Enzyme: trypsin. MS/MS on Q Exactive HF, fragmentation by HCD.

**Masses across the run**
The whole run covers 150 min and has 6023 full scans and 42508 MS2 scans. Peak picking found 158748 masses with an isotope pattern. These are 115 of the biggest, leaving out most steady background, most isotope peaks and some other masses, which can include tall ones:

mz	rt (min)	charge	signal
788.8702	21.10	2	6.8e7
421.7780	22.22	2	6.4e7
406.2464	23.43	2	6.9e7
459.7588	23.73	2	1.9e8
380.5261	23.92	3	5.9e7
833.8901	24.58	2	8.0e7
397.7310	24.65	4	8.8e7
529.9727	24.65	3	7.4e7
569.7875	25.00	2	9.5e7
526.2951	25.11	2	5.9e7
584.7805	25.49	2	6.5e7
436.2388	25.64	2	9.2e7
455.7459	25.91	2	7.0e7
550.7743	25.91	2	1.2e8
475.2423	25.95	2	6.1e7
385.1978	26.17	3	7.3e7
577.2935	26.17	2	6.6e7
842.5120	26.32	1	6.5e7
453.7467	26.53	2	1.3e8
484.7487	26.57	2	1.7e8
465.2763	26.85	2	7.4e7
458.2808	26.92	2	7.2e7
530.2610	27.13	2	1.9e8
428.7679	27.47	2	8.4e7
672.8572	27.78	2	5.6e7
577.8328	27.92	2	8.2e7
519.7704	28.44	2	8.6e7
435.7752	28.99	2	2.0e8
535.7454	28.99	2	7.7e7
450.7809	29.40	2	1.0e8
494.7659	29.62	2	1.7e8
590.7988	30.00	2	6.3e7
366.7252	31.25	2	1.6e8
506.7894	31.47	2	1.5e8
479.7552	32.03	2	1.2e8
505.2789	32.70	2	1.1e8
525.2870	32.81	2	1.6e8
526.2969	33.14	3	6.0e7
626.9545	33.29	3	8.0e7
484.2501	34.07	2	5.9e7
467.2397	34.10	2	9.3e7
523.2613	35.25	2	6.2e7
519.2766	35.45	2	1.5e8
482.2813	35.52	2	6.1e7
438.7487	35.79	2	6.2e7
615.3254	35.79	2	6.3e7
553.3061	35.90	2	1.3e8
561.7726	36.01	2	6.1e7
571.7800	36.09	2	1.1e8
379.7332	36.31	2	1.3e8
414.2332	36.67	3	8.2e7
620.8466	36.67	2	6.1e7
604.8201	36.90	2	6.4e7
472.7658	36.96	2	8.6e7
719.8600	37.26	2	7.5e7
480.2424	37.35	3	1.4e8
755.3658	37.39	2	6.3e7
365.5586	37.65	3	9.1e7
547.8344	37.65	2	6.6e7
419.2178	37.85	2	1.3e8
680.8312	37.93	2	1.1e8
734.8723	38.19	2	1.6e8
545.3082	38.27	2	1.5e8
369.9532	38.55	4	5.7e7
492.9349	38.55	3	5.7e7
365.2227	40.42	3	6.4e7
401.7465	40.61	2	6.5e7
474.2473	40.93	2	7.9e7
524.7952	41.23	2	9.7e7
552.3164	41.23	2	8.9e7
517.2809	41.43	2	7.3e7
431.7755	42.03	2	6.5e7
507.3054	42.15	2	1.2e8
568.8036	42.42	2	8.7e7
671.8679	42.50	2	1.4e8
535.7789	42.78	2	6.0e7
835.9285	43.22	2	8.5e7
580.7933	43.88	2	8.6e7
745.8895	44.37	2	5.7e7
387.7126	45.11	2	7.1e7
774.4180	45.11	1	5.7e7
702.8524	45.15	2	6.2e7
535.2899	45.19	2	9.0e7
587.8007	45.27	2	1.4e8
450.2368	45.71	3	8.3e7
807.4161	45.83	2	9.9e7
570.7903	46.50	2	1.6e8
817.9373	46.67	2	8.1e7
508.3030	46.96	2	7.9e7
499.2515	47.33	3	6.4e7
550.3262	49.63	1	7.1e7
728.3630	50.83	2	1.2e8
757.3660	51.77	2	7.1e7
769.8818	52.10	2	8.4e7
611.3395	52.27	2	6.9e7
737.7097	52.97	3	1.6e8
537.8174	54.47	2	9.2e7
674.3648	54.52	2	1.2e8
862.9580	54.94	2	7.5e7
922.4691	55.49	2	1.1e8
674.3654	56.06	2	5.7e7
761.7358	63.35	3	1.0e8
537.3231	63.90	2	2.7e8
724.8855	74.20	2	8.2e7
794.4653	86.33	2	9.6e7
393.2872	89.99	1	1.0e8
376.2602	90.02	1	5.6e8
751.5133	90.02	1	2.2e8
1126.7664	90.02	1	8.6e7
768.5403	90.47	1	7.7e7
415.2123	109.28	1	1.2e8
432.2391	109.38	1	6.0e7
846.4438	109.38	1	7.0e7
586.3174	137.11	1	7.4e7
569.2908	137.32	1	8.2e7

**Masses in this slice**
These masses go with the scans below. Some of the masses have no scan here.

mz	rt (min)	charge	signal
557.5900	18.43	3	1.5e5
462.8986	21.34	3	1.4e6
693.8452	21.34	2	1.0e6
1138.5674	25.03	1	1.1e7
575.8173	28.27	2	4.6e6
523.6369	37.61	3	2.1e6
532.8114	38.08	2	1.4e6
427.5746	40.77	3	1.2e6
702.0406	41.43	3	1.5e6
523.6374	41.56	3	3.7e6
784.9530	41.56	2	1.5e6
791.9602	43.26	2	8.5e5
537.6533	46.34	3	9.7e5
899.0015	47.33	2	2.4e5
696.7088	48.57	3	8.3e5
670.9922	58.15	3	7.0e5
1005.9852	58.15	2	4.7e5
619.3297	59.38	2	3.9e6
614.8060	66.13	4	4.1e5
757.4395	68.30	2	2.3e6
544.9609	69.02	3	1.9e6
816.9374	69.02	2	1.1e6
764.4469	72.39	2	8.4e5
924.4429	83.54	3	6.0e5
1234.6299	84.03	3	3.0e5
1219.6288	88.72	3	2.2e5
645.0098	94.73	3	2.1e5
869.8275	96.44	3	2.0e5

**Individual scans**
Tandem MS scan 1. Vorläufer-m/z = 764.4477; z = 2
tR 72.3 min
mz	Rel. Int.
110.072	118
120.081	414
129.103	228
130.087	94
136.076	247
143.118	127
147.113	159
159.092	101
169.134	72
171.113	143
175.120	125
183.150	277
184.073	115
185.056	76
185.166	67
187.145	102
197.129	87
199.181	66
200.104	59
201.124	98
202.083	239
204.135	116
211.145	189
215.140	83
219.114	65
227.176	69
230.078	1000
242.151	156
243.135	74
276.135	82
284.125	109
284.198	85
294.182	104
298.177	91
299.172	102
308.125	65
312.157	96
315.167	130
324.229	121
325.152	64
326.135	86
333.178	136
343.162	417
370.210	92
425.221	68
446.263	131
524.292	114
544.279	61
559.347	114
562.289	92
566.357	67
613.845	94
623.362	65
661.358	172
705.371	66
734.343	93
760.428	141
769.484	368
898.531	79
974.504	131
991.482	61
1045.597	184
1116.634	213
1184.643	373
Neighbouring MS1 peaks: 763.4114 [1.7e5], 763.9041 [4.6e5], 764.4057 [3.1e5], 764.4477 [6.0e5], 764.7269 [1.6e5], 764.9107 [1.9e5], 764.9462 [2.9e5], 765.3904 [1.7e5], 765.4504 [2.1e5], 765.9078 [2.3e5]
Peptide candidates: unknown

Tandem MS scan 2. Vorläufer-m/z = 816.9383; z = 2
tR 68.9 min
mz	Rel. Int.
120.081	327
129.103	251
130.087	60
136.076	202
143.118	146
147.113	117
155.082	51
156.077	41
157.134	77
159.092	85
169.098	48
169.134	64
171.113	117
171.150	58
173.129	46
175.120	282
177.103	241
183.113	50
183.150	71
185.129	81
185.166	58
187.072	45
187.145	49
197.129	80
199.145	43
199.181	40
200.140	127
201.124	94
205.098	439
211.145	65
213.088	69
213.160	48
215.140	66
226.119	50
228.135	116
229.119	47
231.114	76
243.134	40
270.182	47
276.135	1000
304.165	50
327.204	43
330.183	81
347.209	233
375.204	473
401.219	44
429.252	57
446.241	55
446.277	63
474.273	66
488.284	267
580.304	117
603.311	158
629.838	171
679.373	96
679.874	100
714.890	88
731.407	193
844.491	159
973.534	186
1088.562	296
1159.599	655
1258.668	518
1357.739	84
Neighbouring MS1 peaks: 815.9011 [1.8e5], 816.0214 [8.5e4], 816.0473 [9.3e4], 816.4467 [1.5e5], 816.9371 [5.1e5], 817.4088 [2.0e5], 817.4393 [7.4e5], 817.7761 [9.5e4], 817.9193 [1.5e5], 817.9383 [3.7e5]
Peptide candidates:
* GFAVVADEIKDLAER | confident
Fragment assignments:
imm(F): 120.081
AV-CO internal: 143.118
LA-CO internal: 157.134
AV internal: 171.113
VV-CO internal: 171.150
y1: 175.120
a2: 177.103
LA internal: 185.129
AD internal: 187.072
VV internal: 199.145
DL-CO internal: 201.124
b2: 205.098
EI-CO internal: 215.140
DL internal: 229.119
EI internal: 243.134
AVV internal: 270.182
b3: 276.135
y2: 304.165
a4: 347.209
b4: 375.204
a5: 446.277
b5: 474.273
y4: 488.284
y10++: 580.304
y5: 603.311
b12++: 629.838
y12++: 679.373
y12++ isotope: 679.874
y13++: 714.890
y6: 731.407
y7: 844.491
y8: 973.534
y9: 1088.562
y10: 1159.599
b12: 1258.668
y12: 1357.739

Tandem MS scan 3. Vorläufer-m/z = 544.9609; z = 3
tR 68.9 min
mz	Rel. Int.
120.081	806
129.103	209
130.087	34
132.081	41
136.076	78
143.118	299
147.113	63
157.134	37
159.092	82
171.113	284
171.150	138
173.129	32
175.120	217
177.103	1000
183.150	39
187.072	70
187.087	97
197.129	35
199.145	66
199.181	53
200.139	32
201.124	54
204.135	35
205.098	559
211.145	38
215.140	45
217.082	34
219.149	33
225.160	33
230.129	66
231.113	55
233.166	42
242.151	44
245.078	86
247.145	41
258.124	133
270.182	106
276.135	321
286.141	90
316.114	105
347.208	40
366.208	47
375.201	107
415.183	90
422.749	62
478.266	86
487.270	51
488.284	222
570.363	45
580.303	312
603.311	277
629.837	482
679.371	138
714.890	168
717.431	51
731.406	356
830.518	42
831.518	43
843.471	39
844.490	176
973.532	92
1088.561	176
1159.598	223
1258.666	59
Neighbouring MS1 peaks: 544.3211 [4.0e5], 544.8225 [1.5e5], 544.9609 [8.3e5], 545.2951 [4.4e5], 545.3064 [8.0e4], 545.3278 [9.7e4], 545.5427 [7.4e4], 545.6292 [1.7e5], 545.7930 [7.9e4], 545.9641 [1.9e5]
The same neutral mass as scan 2, in a different charge state and at about the same time. The peaks in common include scan 2's y6, y7, y8, y9, y10, y10++, y12++ and y13++.
Peptide candidates:
* GFAVVADEIKDLAER | confident
Fragment assignments:
imm(F): 120.081
AV-CO internal: 143.118
AV internal: 171.113
VV-CO internal: 171.150
y1: 175.120
a2: 177.103
AD internal: 187.072
b2-H2O: 187.087
VV internal: 199.145
b2: 205.098
DE-CO internal: 217.082
DE internal: 245.078
b3-H2O: 258.124
AVV internal: 270.182
b3: 276.135
VAD internal: 286.141
ADE internal: 316.114
a4: 347.208
y6++: 366.208
b4: 375.201
VADE internal: 415.183
y7++: 422.749
y8-H2O++: 478.266
y8++: 487.270
y4: 488.284
y10++: 580.303
y5: 603.311
b12++: 629.837
y12++: 679.371
y13++: 714.890
y6: 731.406
y7: 844.490
y8: 973.532
y9: 1088.561
y10: 1159.598
b12: 1258.666

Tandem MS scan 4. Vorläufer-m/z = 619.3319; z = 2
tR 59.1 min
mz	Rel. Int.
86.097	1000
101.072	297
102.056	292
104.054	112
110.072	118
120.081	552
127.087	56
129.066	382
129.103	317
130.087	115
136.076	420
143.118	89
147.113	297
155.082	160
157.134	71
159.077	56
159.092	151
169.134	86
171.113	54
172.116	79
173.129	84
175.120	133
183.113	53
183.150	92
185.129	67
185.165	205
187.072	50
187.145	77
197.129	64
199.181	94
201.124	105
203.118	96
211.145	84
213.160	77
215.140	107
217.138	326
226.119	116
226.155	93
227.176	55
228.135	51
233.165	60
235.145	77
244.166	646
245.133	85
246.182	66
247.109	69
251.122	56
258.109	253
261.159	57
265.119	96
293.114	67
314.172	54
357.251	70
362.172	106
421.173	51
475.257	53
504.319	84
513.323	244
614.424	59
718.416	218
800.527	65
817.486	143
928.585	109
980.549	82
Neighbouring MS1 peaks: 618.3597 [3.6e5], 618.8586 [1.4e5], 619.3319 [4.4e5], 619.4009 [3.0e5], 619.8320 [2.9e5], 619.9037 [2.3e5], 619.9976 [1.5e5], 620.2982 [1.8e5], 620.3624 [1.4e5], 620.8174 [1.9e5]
Peptide candidates:
* GAEYVVDFLPK | confident
Fragment assignments:
imm(L/I): 86.097
a2: 101.072
imm(E): 102.056
imm(F): 120.081
b2: 129.066
y1-H2O: 129.103
y1-NH3: 130.087
imm(Y): 136.076
y1: 147.113
LP-CO internal: 183.150
LP internal: 211.145
y2-H2O: 226.155
FL-CO internal: 233.165
y2: 244.166
b3: 258.109
FL internal: 261.159
EY-CO internal: 265.119
EY internal: 293.114
VVD internal: 314.172
y3: 357.251
VDF internal: 362.172
b4: 421.173
VDFL internal: 475.257
y4: 504.319
y6: 718.416
y7: 817.486
y8: 980.549

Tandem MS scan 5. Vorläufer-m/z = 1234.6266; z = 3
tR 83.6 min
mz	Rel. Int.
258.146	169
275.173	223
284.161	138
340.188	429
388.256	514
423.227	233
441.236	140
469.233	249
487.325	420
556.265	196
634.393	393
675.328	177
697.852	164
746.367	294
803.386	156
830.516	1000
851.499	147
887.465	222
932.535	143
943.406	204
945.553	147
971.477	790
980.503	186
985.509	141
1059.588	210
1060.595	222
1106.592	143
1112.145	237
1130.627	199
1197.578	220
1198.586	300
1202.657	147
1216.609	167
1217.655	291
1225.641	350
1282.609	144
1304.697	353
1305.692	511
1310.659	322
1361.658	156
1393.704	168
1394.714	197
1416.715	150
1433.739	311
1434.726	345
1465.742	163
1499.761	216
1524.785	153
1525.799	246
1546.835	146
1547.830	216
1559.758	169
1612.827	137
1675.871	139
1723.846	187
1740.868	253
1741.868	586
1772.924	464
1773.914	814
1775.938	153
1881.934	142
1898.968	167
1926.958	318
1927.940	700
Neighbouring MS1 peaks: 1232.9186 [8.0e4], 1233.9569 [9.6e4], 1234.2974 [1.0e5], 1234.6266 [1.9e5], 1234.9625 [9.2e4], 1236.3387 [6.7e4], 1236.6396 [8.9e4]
Peptide candidates:
* YFMTIPEASQLVLQAGTMGNGGEIFILDM(ox)GEPVR isolated at M+1 | doubtful
* HGPPASAQVEIFVLNDDELNSHIKINQTRGGTSR isolated at M+1 | doubtful
* YFMTIPEASQLVLQAGTMGN(deam)GGEIFILDM(ox)GEPVR | doubtful
* YFMTIPEASQ(deam)LVLQAGTMGNGGEIFILDM(ox)GEPVR | doubtful
Fragment assignments for the first candidate:
y13++: 746.367
y11: 1305.692
y12-H2O: 1416.715
y12: 1434.726
y28-H2O++: 1465.742
b15-NH3: 1675.871

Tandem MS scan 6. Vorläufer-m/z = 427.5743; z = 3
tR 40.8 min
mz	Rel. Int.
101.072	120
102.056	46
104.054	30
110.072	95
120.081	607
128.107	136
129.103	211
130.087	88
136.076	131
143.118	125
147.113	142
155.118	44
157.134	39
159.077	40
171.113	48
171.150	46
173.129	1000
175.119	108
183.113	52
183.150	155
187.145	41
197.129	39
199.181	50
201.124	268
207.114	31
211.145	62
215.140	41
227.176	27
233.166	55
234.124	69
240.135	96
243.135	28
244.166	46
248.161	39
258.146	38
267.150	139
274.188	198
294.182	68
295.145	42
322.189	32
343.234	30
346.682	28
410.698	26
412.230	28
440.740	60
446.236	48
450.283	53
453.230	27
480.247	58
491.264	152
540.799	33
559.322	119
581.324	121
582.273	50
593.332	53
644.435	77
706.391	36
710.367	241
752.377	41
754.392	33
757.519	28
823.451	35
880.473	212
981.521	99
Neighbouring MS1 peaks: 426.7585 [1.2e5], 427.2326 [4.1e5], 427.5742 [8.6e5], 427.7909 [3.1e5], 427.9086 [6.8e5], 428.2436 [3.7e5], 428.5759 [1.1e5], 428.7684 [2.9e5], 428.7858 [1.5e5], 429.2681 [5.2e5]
Peptide candidates:
* TVVTGVE(me)MFRK | doubtful
Fragment assignments:
imm(M): 104.054
imm(F): 120.081
y1-H2O: 129.103
y1-NH3: 130.087
y1: 147.113
TG internal: 159.077
a2: 173.129
b2-H2O: 183.113
b2: 201.124
VE(me)-CO internal: 215.140
VTG-H2O internal: 240.135
VE(me) internal: 243.135
VTG internal: 258.146
y6++: 412.230
y7++: 440.740
y3: 450.283
y8++: 491.264
y9++: 540.799
y4: 581.324
y6: 823.451
y7: 880.473
y8: 981.521

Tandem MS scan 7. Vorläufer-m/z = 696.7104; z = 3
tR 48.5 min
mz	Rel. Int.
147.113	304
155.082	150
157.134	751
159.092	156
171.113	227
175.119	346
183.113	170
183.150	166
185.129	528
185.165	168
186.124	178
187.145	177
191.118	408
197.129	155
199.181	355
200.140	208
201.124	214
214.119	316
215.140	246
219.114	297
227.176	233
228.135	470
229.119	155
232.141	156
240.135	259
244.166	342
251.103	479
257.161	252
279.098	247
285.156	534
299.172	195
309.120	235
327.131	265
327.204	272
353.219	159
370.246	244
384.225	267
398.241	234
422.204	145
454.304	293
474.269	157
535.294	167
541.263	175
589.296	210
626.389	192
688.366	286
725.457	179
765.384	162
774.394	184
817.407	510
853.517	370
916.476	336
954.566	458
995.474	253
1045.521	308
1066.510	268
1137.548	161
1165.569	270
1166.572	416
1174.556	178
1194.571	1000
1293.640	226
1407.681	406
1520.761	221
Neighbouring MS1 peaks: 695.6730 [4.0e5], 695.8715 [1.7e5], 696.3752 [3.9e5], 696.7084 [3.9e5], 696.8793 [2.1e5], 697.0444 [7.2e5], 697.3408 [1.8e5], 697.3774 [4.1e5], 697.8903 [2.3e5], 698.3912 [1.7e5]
Peptide candidates:
* LVGGAAVINVGAATETEMKEK | leaning
Fragment assignments:
y1: 147.113
a2: 185.165
VGG internal: 214.119
VGA internal: 228.135
VGGA internal: 285.156
GAAV internal: 299.172
b4: 327.204
a5: 370.246
INVG internal: 384.225
b5: 398.241
y4: 535.294
y6: 765.384
y8: 995.474
y9: 1066.510
y10: 1137.548
y11: 1194.571
y12: 1293.640
y13: 1407.681
y14: 1520.761

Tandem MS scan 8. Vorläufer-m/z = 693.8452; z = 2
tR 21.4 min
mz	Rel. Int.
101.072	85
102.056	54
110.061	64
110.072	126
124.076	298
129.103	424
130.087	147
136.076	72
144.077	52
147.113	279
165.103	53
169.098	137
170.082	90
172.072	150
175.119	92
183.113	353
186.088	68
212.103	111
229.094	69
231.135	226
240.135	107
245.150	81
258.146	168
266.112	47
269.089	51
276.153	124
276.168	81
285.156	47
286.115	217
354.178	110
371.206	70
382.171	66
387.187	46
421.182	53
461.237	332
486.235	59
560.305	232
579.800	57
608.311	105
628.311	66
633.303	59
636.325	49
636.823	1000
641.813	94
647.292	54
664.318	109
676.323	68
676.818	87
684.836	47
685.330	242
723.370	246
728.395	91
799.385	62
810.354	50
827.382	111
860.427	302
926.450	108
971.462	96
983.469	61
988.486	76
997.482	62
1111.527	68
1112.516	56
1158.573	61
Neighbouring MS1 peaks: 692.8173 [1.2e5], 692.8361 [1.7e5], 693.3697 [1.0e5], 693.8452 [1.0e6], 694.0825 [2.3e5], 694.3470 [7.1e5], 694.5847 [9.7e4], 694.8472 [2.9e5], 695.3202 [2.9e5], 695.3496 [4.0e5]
Peptide candidates:
* NGAGLNHYVGQEK | confident
Fragment assignments:
imm(Q): 101.072
imm(E): 102.056
imm(H): 110.072
y1-H2O: 129.103
y1-NH3: 130.087
imm(Y): 136.076
a2: 144.077
y1: 147.113
b2: 172.072
GQ internal: 186.088
y2-H2O: 258.146
y2: 276.153
GLN internal: 285.156
y3-NH3: 387.187
y4: 461.237
y5: 560.305
y11++: 608.311
y12-NH3++: 628.311
a7: 636.325
y12++: 636.823
b7-NH3: 647.292
b7: 664.318
precursor-H2O++: 684.836
precursor-NH3++: 685.330
y6: 723.370
a8: 799.385
b8-NH3: 810.354
b8: 827.382
y7: 860.427
b9: 926.450
b10: 983.469
b11: 1111.527

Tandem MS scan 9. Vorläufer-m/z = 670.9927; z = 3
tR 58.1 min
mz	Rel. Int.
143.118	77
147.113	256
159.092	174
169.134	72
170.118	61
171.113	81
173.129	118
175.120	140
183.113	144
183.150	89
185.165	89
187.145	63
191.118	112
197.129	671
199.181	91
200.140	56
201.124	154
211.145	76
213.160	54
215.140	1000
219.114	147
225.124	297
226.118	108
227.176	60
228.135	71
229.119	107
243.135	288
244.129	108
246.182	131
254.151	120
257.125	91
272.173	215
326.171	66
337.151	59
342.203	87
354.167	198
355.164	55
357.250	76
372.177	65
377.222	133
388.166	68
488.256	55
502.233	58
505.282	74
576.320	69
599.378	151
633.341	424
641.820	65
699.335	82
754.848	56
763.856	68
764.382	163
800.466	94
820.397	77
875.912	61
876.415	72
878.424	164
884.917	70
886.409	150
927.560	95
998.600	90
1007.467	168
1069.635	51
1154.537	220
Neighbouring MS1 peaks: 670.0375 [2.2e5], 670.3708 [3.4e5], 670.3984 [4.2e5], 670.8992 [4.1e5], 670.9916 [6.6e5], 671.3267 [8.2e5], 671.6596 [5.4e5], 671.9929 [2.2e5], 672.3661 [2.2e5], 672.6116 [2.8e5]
Peptide candidates:
* EIELEN(deam)KFENMGAQMVK | confident
Fragment assignments:
y1: 147.113
a2: 215.140
b2-H2O: 225.124
b2: 243.135
N(deam)K internal: 244.129
y2: 246.182
GAQ internal: 257.125
b3-H2O: 354.167
b3: 372.177
y3: 377.222
MGAQ internal: 388.166
y4-NH3: 488.256
y4: 505.282
y5: 576.320
y6: 633.341
y11++: 641.820
y12++: 699.335
y13-H2O++: 754.848
y13++: 763.856
y7: 764.382
y14++: 820.397
y15-H2O++: 875.912
y15-H2O++ isotope: 876.415
y8: 878.424
y15++: 884.917
y9: 1007.467
y10: 1154.537

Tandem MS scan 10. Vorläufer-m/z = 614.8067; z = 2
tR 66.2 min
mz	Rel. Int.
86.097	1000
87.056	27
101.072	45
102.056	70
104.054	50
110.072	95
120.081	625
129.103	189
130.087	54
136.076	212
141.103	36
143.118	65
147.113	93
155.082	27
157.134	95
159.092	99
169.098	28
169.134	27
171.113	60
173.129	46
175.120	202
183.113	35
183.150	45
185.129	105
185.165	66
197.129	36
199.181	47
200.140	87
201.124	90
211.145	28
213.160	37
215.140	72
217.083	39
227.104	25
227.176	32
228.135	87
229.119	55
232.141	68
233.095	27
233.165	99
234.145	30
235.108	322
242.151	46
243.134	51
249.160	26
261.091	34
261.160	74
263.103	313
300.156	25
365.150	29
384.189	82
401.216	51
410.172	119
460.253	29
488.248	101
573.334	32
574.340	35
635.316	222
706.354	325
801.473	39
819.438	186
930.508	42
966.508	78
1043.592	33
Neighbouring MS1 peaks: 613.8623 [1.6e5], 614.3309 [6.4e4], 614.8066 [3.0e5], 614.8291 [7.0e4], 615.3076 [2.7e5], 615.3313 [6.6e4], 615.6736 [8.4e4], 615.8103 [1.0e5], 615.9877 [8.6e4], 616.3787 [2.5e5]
Peptide candidates:
* DFFLAFSPER | confident
Fragment assignments:
imm(L/I): 86.097
imm(E): 102.056
imm(F): 120.081
LA-CO internal: 157.134
y1: 175.120
LA internal: 185.129
PE internal: 227.104
FL-CO internal: 233.165
a2: 235.108
FL internal: 261.160
b2: 263.103
y3-NH3: 384.189
y3: 401.216
b3: 410.172
y4: 488.248
y5: 635.316
y6: 706.354
y7: 819.438
y8: 966.508

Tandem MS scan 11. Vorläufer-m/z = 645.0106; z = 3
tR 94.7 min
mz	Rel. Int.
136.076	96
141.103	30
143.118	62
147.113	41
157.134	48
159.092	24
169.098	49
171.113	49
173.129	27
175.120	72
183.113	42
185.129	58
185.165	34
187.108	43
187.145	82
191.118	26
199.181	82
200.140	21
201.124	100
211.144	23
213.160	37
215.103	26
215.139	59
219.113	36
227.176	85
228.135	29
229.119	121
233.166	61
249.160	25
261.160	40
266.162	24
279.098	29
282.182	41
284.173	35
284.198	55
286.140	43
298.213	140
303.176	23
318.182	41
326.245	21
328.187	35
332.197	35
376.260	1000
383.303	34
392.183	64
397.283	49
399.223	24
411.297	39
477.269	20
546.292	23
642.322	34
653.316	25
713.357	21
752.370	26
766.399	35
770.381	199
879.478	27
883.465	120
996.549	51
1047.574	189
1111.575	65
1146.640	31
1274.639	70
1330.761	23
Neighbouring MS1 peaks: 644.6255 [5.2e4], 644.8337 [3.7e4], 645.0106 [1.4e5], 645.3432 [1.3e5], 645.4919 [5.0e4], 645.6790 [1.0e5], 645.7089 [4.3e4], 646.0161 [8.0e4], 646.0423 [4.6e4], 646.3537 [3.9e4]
Peptide candidates:
* LDVAFLYDLLGATQEHK | confident
Fragment assignments:
imm(Y): 136.076
y1: 147.113
a2: 201.124
b2: 229.119
y2-H2O: 266.162
y2: 284.173
LLG internal: 284.198
DVA internal: 286.140
VAF internal: 318.182
b3: 328.187
AFL internal: 332.197
LYD internal: 392.183
b4: 399.223
b5: 546.292
y5: 642.322
y6: 713.357
y7-H2O: 752.370
y7: 770.381
y8: 883.465
y9: 996.549
y10: 1111.575
y11: 1274.639

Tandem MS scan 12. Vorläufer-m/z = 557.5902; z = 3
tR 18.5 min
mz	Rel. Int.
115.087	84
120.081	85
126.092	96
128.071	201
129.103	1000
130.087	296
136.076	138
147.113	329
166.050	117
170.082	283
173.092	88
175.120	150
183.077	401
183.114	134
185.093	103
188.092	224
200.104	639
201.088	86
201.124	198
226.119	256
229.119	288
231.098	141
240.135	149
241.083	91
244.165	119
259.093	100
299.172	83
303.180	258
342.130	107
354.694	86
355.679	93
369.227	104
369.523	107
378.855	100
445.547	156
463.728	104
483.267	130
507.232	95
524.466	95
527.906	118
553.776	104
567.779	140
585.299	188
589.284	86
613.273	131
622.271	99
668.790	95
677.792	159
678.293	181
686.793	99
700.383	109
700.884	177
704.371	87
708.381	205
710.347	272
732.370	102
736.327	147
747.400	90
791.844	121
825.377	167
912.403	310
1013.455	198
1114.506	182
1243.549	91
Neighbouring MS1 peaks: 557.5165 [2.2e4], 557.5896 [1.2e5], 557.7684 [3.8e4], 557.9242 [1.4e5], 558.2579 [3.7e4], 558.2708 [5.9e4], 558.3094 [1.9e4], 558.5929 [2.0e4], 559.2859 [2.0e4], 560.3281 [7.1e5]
Peptide candidates:
* GQIEETTSDYDREK | confident
Fragment assignments:
y1-H2O: 129.103
y1-NH3: 130.087
imm(Y): 136.076
y1: 147.113
b3: 299.172
y5++: 355.679
y8++: 507.232
y10-H2O++: 613.273
y10++: 622.271
y11-H2O++: 677.792
y11-NH3++: 678.293
y11++: 686.793
y5: 710.347
y6: 825.377
y7: 912.403
y8: 1013.455
y9: 1114.506
y10: 1243.549

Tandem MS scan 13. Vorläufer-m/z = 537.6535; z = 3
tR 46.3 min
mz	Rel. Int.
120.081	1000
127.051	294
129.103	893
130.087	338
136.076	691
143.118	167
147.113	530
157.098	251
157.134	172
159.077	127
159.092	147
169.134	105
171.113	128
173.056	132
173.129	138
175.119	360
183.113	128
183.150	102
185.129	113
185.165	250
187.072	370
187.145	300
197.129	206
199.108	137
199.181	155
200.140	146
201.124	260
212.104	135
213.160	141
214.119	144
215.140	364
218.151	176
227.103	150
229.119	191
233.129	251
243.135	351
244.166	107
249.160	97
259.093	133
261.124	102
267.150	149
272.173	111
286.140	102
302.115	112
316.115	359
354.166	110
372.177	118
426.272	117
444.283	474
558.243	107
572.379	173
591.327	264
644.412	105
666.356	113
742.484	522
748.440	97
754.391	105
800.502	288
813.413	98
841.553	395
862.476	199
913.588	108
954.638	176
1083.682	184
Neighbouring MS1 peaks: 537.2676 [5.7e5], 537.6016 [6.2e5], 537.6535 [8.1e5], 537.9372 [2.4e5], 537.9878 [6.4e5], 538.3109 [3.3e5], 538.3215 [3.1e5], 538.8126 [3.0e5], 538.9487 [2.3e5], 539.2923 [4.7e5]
Peptide candidates:
* VGEEIE(me)VVGLKPTVK | tentative
Fragment assignments:
a2: 129.103
y1-NH3: 130.087
y1: 147.113
b2: 157.098
b3: 286.140
GEE internal: 316.115
EEI-H2O internal: 354.166
EEI internal: 372.177
y4-H2O: 426.272
y4: 444.283
y5: 572.379
y7: 742.484
y8: 841.553
y10: 1083.682

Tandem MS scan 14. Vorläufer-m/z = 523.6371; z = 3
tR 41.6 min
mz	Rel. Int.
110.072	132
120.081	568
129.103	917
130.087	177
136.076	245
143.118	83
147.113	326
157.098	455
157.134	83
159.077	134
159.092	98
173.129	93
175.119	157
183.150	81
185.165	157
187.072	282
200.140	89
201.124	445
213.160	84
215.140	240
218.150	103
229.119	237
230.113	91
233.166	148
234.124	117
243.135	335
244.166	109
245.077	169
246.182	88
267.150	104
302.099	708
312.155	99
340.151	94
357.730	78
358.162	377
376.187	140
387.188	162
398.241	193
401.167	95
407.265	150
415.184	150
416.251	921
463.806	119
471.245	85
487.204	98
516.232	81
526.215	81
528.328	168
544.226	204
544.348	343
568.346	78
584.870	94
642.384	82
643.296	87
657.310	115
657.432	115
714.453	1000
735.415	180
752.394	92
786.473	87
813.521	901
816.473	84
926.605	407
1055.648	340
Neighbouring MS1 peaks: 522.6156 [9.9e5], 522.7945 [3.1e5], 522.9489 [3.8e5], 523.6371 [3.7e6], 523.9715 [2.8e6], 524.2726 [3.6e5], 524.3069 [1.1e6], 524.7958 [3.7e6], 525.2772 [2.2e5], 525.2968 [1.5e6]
Peptide candidates: no confident match

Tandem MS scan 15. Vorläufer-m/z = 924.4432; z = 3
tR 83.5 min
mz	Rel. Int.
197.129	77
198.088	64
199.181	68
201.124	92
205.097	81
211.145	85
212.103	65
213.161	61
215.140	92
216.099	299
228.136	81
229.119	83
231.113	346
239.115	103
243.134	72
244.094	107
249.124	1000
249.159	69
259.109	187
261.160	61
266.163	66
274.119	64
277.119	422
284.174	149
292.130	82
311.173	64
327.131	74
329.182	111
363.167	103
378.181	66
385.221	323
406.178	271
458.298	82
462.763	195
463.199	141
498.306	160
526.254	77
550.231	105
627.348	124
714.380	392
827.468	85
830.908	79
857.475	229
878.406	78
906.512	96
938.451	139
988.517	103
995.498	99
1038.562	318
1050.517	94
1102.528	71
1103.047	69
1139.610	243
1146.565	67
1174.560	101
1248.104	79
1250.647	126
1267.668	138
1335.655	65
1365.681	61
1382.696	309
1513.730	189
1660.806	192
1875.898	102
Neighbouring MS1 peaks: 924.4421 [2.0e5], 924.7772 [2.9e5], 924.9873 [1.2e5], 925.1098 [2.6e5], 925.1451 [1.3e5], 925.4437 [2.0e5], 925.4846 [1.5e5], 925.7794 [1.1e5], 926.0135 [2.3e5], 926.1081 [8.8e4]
Peptide candidates:
* EFFGSSQLSQFMDQTNPLSE(me)VTHK | tentative
Fragment assignments:
SQ-H2O internal: 198.088
LS internal: 201.124
FG internal: 205.097
PL internal: 211.145
NP internal: 212.103
E(me)V-CO internal: 215.140
SQ internal: 216.099
TH internal: 239.115
E(me)V internal: 243.134
DQ internal: 244.094
a2: 249.124
b2-H2O: 259.109
y2-H2O: 266.163
FGS-H2O internal: 274.119
b2: 277.119
y2: 284.174
FGS internal: 292.130
SQL-H2O internal: 311.173
SQL internal: 329.182
SQF internal: 363.167
y3: 385.221
b3-H2O: 406.178
y8++: 462.763
b4-H2O: 463.199
b5-H2O: 550.231
y5: 627.348
y6: 714.380
y7: 827.468
y14++: 830.908
b8-H2O: 878.406
y8-H2O: 906.512
y16++: 938.451
y9: 1038.562
y18-NH3++: 1050.517
y10: 1139.610
y21++: 1174.560
y22++: 1248.104
y11-NH3: 1250.647
y11: 1267.668
y12-NH3: 1365.681
y12: 1382.696
y13: 1513.730
y14: 1660.806
y16: 1875.898

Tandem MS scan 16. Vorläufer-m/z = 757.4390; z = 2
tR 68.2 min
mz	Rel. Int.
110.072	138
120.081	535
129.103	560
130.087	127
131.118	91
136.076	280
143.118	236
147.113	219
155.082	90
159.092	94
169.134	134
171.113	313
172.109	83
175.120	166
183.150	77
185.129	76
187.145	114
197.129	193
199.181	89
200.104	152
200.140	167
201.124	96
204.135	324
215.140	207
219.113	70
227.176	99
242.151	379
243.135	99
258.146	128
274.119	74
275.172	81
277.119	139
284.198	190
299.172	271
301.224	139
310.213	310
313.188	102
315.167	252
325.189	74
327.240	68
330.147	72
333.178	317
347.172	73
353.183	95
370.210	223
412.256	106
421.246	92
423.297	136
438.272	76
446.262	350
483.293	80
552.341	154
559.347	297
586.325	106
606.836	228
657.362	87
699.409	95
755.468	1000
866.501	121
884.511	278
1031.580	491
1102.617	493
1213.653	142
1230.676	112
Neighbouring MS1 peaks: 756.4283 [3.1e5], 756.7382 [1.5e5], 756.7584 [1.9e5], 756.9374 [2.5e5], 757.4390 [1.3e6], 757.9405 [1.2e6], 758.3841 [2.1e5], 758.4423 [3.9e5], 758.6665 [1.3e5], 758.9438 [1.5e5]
Peptide candidates:
* LGIQAFEPVLIEGK | confident
Fragment assignments:
imm(F): 120.081
y1-H2O: 129.103
y1-NH3: 130.087
a2: 143.118
y1: 147.113
PV-CO internal: 169.134
b2: 171.113
QA-CO internal: 172.109
PV internal: 197.129
LI-CO internal: 199.181
QA internal: 200.104
y2: 204.135
IE-CO internal: 215.140
AF internal: 219.113
LI internal: 227.176
IQ internal: 242.151
IE internal: 243.135
FE internal: 277.119
b3: 284.198
GIQ internal: 299.172
PVL internal: 310.213
IQA internal: 313.188
y3-H2O: 315.167
y3: 333.178
QAF internal: 347.172
GIQA internal: 370.210
b4: 412.256
PVLI internal: 423.297
y4: 446.262
b5: 483.293
PVLIE internal: 552.341
y5: 559.347
y11-H2O++: 606.836
y7: 755.468
y8-H2O: 866.501
y8: 884.511
y9: 1031.580
y10: 1102.617
y11-NH3: 1213.653
y11: 1230.676

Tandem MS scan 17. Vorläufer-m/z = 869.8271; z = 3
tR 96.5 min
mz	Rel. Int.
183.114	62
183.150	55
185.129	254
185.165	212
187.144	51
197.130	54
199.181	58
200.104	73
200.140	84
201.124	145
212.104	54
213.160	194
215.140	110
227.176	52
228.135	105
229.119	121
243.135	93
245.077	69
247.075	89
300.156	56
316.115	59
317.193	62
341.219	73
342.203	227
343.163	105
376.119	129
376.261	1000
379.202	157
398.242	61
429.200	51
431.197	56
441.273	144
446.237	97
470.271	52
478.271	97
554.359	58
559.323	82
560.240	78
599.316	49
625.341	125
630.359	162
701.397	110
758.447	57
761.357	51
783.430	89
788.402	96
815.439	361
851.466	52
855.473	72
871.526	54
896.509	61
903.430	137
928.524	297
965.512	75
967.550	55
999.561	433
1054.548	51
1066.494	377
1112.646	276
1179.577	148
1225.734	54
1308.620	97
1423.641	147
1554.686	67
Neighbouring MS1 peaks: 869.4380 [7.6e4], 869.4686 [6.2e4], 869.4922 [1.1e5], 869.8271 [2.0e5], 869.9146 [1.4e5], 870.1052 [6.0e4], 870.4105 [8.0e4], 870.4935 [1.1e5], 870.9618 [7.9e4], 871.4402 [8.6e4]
Peptide candidates: unidentified

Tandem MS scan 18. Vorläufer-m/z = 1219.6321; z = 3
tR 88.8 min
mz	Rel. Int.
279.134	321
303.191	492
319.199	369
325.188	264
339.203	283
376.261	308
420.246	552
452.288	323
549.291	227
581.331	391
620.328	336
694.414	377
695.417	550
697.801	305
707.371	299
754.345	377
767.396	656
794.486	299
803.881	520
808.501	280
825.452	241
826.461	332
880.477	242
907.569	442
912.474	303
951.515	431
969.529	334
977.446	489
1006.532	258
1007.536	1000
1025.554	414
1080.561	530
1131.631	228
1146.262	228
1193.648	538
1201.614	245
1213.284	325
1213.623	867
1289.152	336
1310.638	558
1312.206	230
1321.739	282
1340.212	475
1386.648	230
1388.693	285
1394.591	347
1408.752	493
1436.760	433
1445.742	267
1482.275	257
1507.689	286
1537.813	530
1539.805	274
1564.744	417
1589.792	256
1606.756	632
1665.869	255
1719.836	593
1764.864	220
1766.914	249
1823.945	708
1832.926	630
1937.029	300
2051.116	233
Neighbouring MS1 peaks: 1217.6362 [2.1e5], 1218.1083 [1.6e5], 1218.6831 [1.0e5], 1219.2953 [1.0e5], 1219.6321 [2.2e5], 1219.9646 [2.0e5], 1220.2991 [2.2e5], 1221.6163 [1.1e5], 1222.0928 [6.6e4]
Peptide candidates: unknown

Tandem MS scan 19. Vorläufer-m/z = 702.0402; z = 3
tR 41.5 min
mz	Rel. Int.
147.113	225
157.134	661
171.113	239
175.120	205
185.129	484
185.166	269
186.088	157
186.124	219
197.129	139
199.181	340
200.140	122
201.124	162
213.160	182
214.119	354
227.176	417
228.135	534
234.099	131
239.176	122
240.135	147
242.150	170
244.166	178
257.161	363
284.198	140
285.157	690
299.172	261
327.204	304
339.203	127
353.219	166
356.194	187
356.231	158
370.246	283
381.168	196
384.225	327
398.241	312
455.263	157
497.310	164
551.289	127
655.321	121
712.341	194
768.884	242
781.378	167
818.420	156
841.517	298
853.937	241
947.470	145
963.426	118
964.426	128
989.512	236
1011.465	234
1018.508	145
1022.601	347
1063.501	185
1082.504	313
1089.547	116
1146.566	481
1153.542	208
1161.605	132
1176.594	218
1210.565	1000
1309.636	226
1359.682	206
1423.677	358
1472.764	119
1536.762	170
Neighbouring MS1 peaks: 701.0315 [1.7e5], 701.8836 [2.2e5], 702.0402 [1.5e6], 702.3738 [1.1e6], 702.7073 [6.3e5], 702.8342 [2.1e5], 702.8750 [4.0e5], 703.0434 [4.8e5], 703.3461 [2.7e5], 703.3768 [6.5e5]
Peptide candidates:
* LVGGAAVINVGAATETEM(ox)KEK | leaning
Fragment assignments:
y1: 147.113
a2: 185.166
GGA internal: 186.088
b2: 213.160
VGG internal: 214.119
VGA internal: 228.135
AAV internal: 242.150
AVI internal: 284.198
VGGA internal: 285.157
GAAV internal: 299.172
b4: 327.204
a5: 370.246
INVG internal: 384.225
b5: 398.241
y4: 551.289
y12++: 655.321
y13++: 712.341
y14++: 768.884
y6: 781.378
y15++: 818.420
y16++: 853.937
y8-CH4SO: 947.470
y8: 1011.465
y9-CH4SO: 1018.508
b12: 1022.601
y9: 1082.504
y10-CH4SO: 1089.547
y11-CH4SO: 1146.566
y10: 1153.542
y11: 1210.565
y12: 1309.636
y13-CH4SO: 1359.682
y13: 1423.677
y14-CH4SO: 1472.764
y14: 1536.762

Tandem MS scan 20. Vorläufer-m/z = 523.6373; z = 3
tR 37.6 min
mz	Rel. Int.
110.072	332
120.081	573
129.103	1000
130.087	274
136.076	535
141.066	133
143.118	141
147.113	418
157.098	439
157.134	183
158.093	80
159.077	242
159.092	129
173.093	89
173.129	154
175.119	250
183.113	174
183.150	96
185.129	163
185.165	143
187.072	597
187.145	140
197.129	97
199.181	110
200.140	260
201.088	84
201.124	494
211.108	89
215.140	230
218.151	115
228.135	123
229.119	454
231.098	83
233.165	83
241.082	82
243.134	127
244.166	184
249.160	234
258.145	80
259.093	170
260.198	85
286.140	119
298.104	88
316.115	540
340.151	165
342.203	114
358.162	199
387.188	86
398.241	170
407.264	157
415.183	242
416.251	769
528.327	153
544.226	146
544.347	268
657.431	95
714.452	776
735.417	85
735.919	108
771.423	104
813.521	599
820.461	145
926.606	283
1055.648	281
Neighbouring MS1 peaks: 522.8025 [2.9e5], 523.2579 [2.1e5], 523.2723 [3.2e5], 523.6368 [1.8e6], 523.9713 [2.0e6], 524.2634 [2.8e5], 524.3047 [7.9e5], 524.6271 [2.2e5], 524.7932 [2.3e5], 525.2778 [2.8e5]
Peptide candidates:
* VGEEVE(me)VVGLKPTAK | tentative
Fragment assignments:
a2: 129.103
y1-NH3: 130.087
y1: 147.113
b2: 157.098
GE-CO internal: 159.077
TA internal: 173.093
GE internal: 187.072
y2-H2O: 200.140
y2-NH3: 201.124
EV-H2O internal: 211.108
VE(me)-CO internal: 215.140
y2: 218.151
EV internal: 229.119
EE-CO internal: 231.098
EE-H2O internal: 241.082
VE(me) internal: 243.134
a3: 258.145
EE internal: 259.093
b3: 286.140
GEE-H2O internal: 298.104
GEE internal: 316.115
EEV-H2O internal: 340.151
VE(me)V internal: 342.203
EEV internal: 358.162
a4: 387.188
y4-H2O: 398.241
y8++: 407.264
b4: 415.183
y4: 416.251
y10++: 528.327
y5: 544.347
y6: 657.431
y7: 714.452
y14++: 735.417
y14++ isotope: 735.919
y8: 813.521
y10: 1055.648

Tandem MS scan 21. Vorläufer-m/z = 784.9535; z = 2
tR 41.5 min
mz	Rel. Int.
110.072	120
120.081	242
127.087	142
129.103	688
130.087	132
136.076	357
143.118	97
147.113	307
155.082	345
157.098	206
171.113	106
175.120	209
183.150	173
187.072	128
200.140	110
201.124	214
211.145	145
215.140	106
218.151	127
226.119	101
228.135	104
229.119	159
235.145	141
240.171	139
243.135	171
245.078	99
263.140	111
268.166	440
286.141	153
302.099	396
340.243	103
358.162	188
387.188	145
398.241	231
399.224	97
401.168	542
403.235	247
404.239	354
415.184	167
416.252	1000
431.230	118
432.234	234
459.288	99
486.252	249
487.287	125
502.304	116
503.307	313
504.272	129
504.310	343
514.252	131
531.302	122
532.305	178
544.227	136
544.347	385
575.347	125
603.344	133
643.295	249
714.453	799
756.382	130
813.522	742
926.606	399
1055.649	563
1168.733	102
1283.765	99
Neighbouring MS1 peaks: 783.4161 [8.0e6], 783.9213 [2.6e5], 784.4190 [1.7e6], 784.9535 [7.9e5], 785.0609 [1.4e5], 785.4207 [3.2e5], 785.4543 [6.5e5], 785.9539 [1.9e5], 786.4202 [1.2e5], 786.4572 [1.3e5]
Peptide candidates: none found

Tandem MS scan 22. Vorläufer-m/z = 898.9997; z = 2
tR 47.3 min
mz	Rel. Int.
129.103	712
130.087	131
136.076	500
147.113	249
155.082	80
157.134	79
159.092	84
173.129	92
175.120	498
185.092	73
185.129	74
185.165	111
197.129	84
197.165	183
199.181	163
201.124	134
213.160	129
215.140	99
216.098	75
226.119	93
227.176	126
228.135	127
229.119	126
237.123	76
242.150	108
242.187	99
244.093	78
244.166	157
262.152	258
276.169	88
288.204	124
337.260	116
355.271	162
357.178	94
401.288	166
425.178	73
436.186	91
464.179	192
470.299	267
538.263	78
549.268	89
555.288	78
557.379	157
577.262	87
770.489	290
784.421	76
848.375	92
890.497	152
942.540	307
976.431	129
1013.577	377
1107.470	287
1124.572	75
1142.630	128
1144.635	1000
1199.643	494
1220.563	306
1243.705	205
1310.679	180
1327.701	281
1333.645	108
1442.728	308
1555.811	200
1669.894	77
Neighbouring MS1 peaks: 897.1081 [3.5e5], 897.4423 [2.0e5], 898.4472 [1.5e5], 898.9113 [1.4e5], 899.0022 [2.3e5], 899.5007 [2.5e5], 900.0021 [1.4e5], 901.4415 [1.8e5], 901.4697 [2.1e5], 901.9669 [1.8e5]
Peptide candidates: not identified

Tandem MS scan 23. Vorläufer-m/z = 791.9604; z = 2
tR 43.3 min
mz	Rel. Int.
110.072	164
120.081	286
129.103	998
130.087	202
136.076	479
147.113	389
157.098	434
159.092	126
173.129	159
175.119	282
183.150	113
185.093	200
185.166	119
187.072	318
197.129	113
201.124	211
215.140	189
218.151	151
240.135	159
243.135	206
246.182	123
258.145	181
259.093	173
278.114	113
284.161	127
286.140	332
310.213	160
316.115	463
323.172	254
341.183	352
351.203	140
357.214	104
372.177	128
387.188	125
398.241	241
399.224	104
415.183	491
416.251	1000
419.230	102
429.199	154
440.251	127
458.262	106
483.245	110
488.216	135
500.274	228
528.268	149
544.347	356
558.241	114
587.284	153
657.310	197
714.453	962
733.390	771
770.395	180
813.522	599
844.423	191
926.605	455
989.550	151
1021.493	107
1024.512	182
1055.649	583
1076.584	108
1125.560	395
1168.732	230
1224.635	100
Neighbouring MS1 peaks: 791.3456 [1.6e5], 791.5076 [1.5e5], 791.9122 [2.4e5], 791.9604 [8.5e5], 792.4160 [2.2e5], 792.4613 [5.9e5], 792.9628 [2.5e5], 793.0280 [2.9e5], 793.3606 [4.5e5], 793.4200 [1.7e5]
Peptide candidates: not identified

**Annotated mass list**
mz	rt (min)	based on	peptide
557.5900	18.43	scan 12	GQIEETTSDYDREK
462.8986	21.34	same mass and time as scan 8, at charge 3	NGAGLNHYVGQEK
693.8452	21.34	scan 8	NGAGLNHYVGQEK
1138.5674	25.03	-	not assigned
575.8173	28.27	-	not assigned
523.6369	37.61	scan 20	VGEEVE(me)VVGLKPTAK (uncertain)
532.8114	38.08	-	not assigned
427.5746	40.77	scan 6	TVVTGVE(me)MFRK (only a guess)
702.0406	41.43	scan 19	LVGGAAVINVGAATETEM(ox)KEK (uncertain)
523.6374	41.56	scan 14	not assigned
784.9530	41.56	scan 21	not assigned
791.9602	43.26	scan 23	not assigned
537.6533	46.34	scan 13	VGEEIE(me)VVGLKPTVK (uncertain)
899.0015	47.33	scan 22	not assigned
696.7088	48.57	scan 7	LVGGAAVINVGAATETEMKEK (uncertain)
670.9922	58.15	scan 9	EIELEN(deam)KFENMGAQMVK
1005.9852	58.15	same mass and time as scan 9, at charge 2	EIELEN(deam)KFENMGAQMVK
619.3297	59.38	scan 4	GAEYVVDFLPK
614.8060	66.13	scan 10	DFFLAFSPER
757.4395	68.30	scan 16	LGIQAFEPVLIEGK
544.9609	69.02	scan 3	GFAVVADEIKDLAER
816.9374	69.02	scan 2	GFAVVADEIKDLAER
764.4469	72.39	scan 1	not assigned
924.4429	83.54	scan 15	EFFGSSQLSQFMDQTNPLSE(me)VTHK (uncertain)
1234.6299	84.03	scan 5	YFMTIPEASQLVLQAGTMGNGGEIFILDM(ox)GEPVR isolated at M+1 (only a guess)
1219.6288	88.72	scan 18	not assigned
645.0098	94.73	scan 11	LDVAFLYDLLGATQEHK
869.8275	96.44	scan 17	not assigned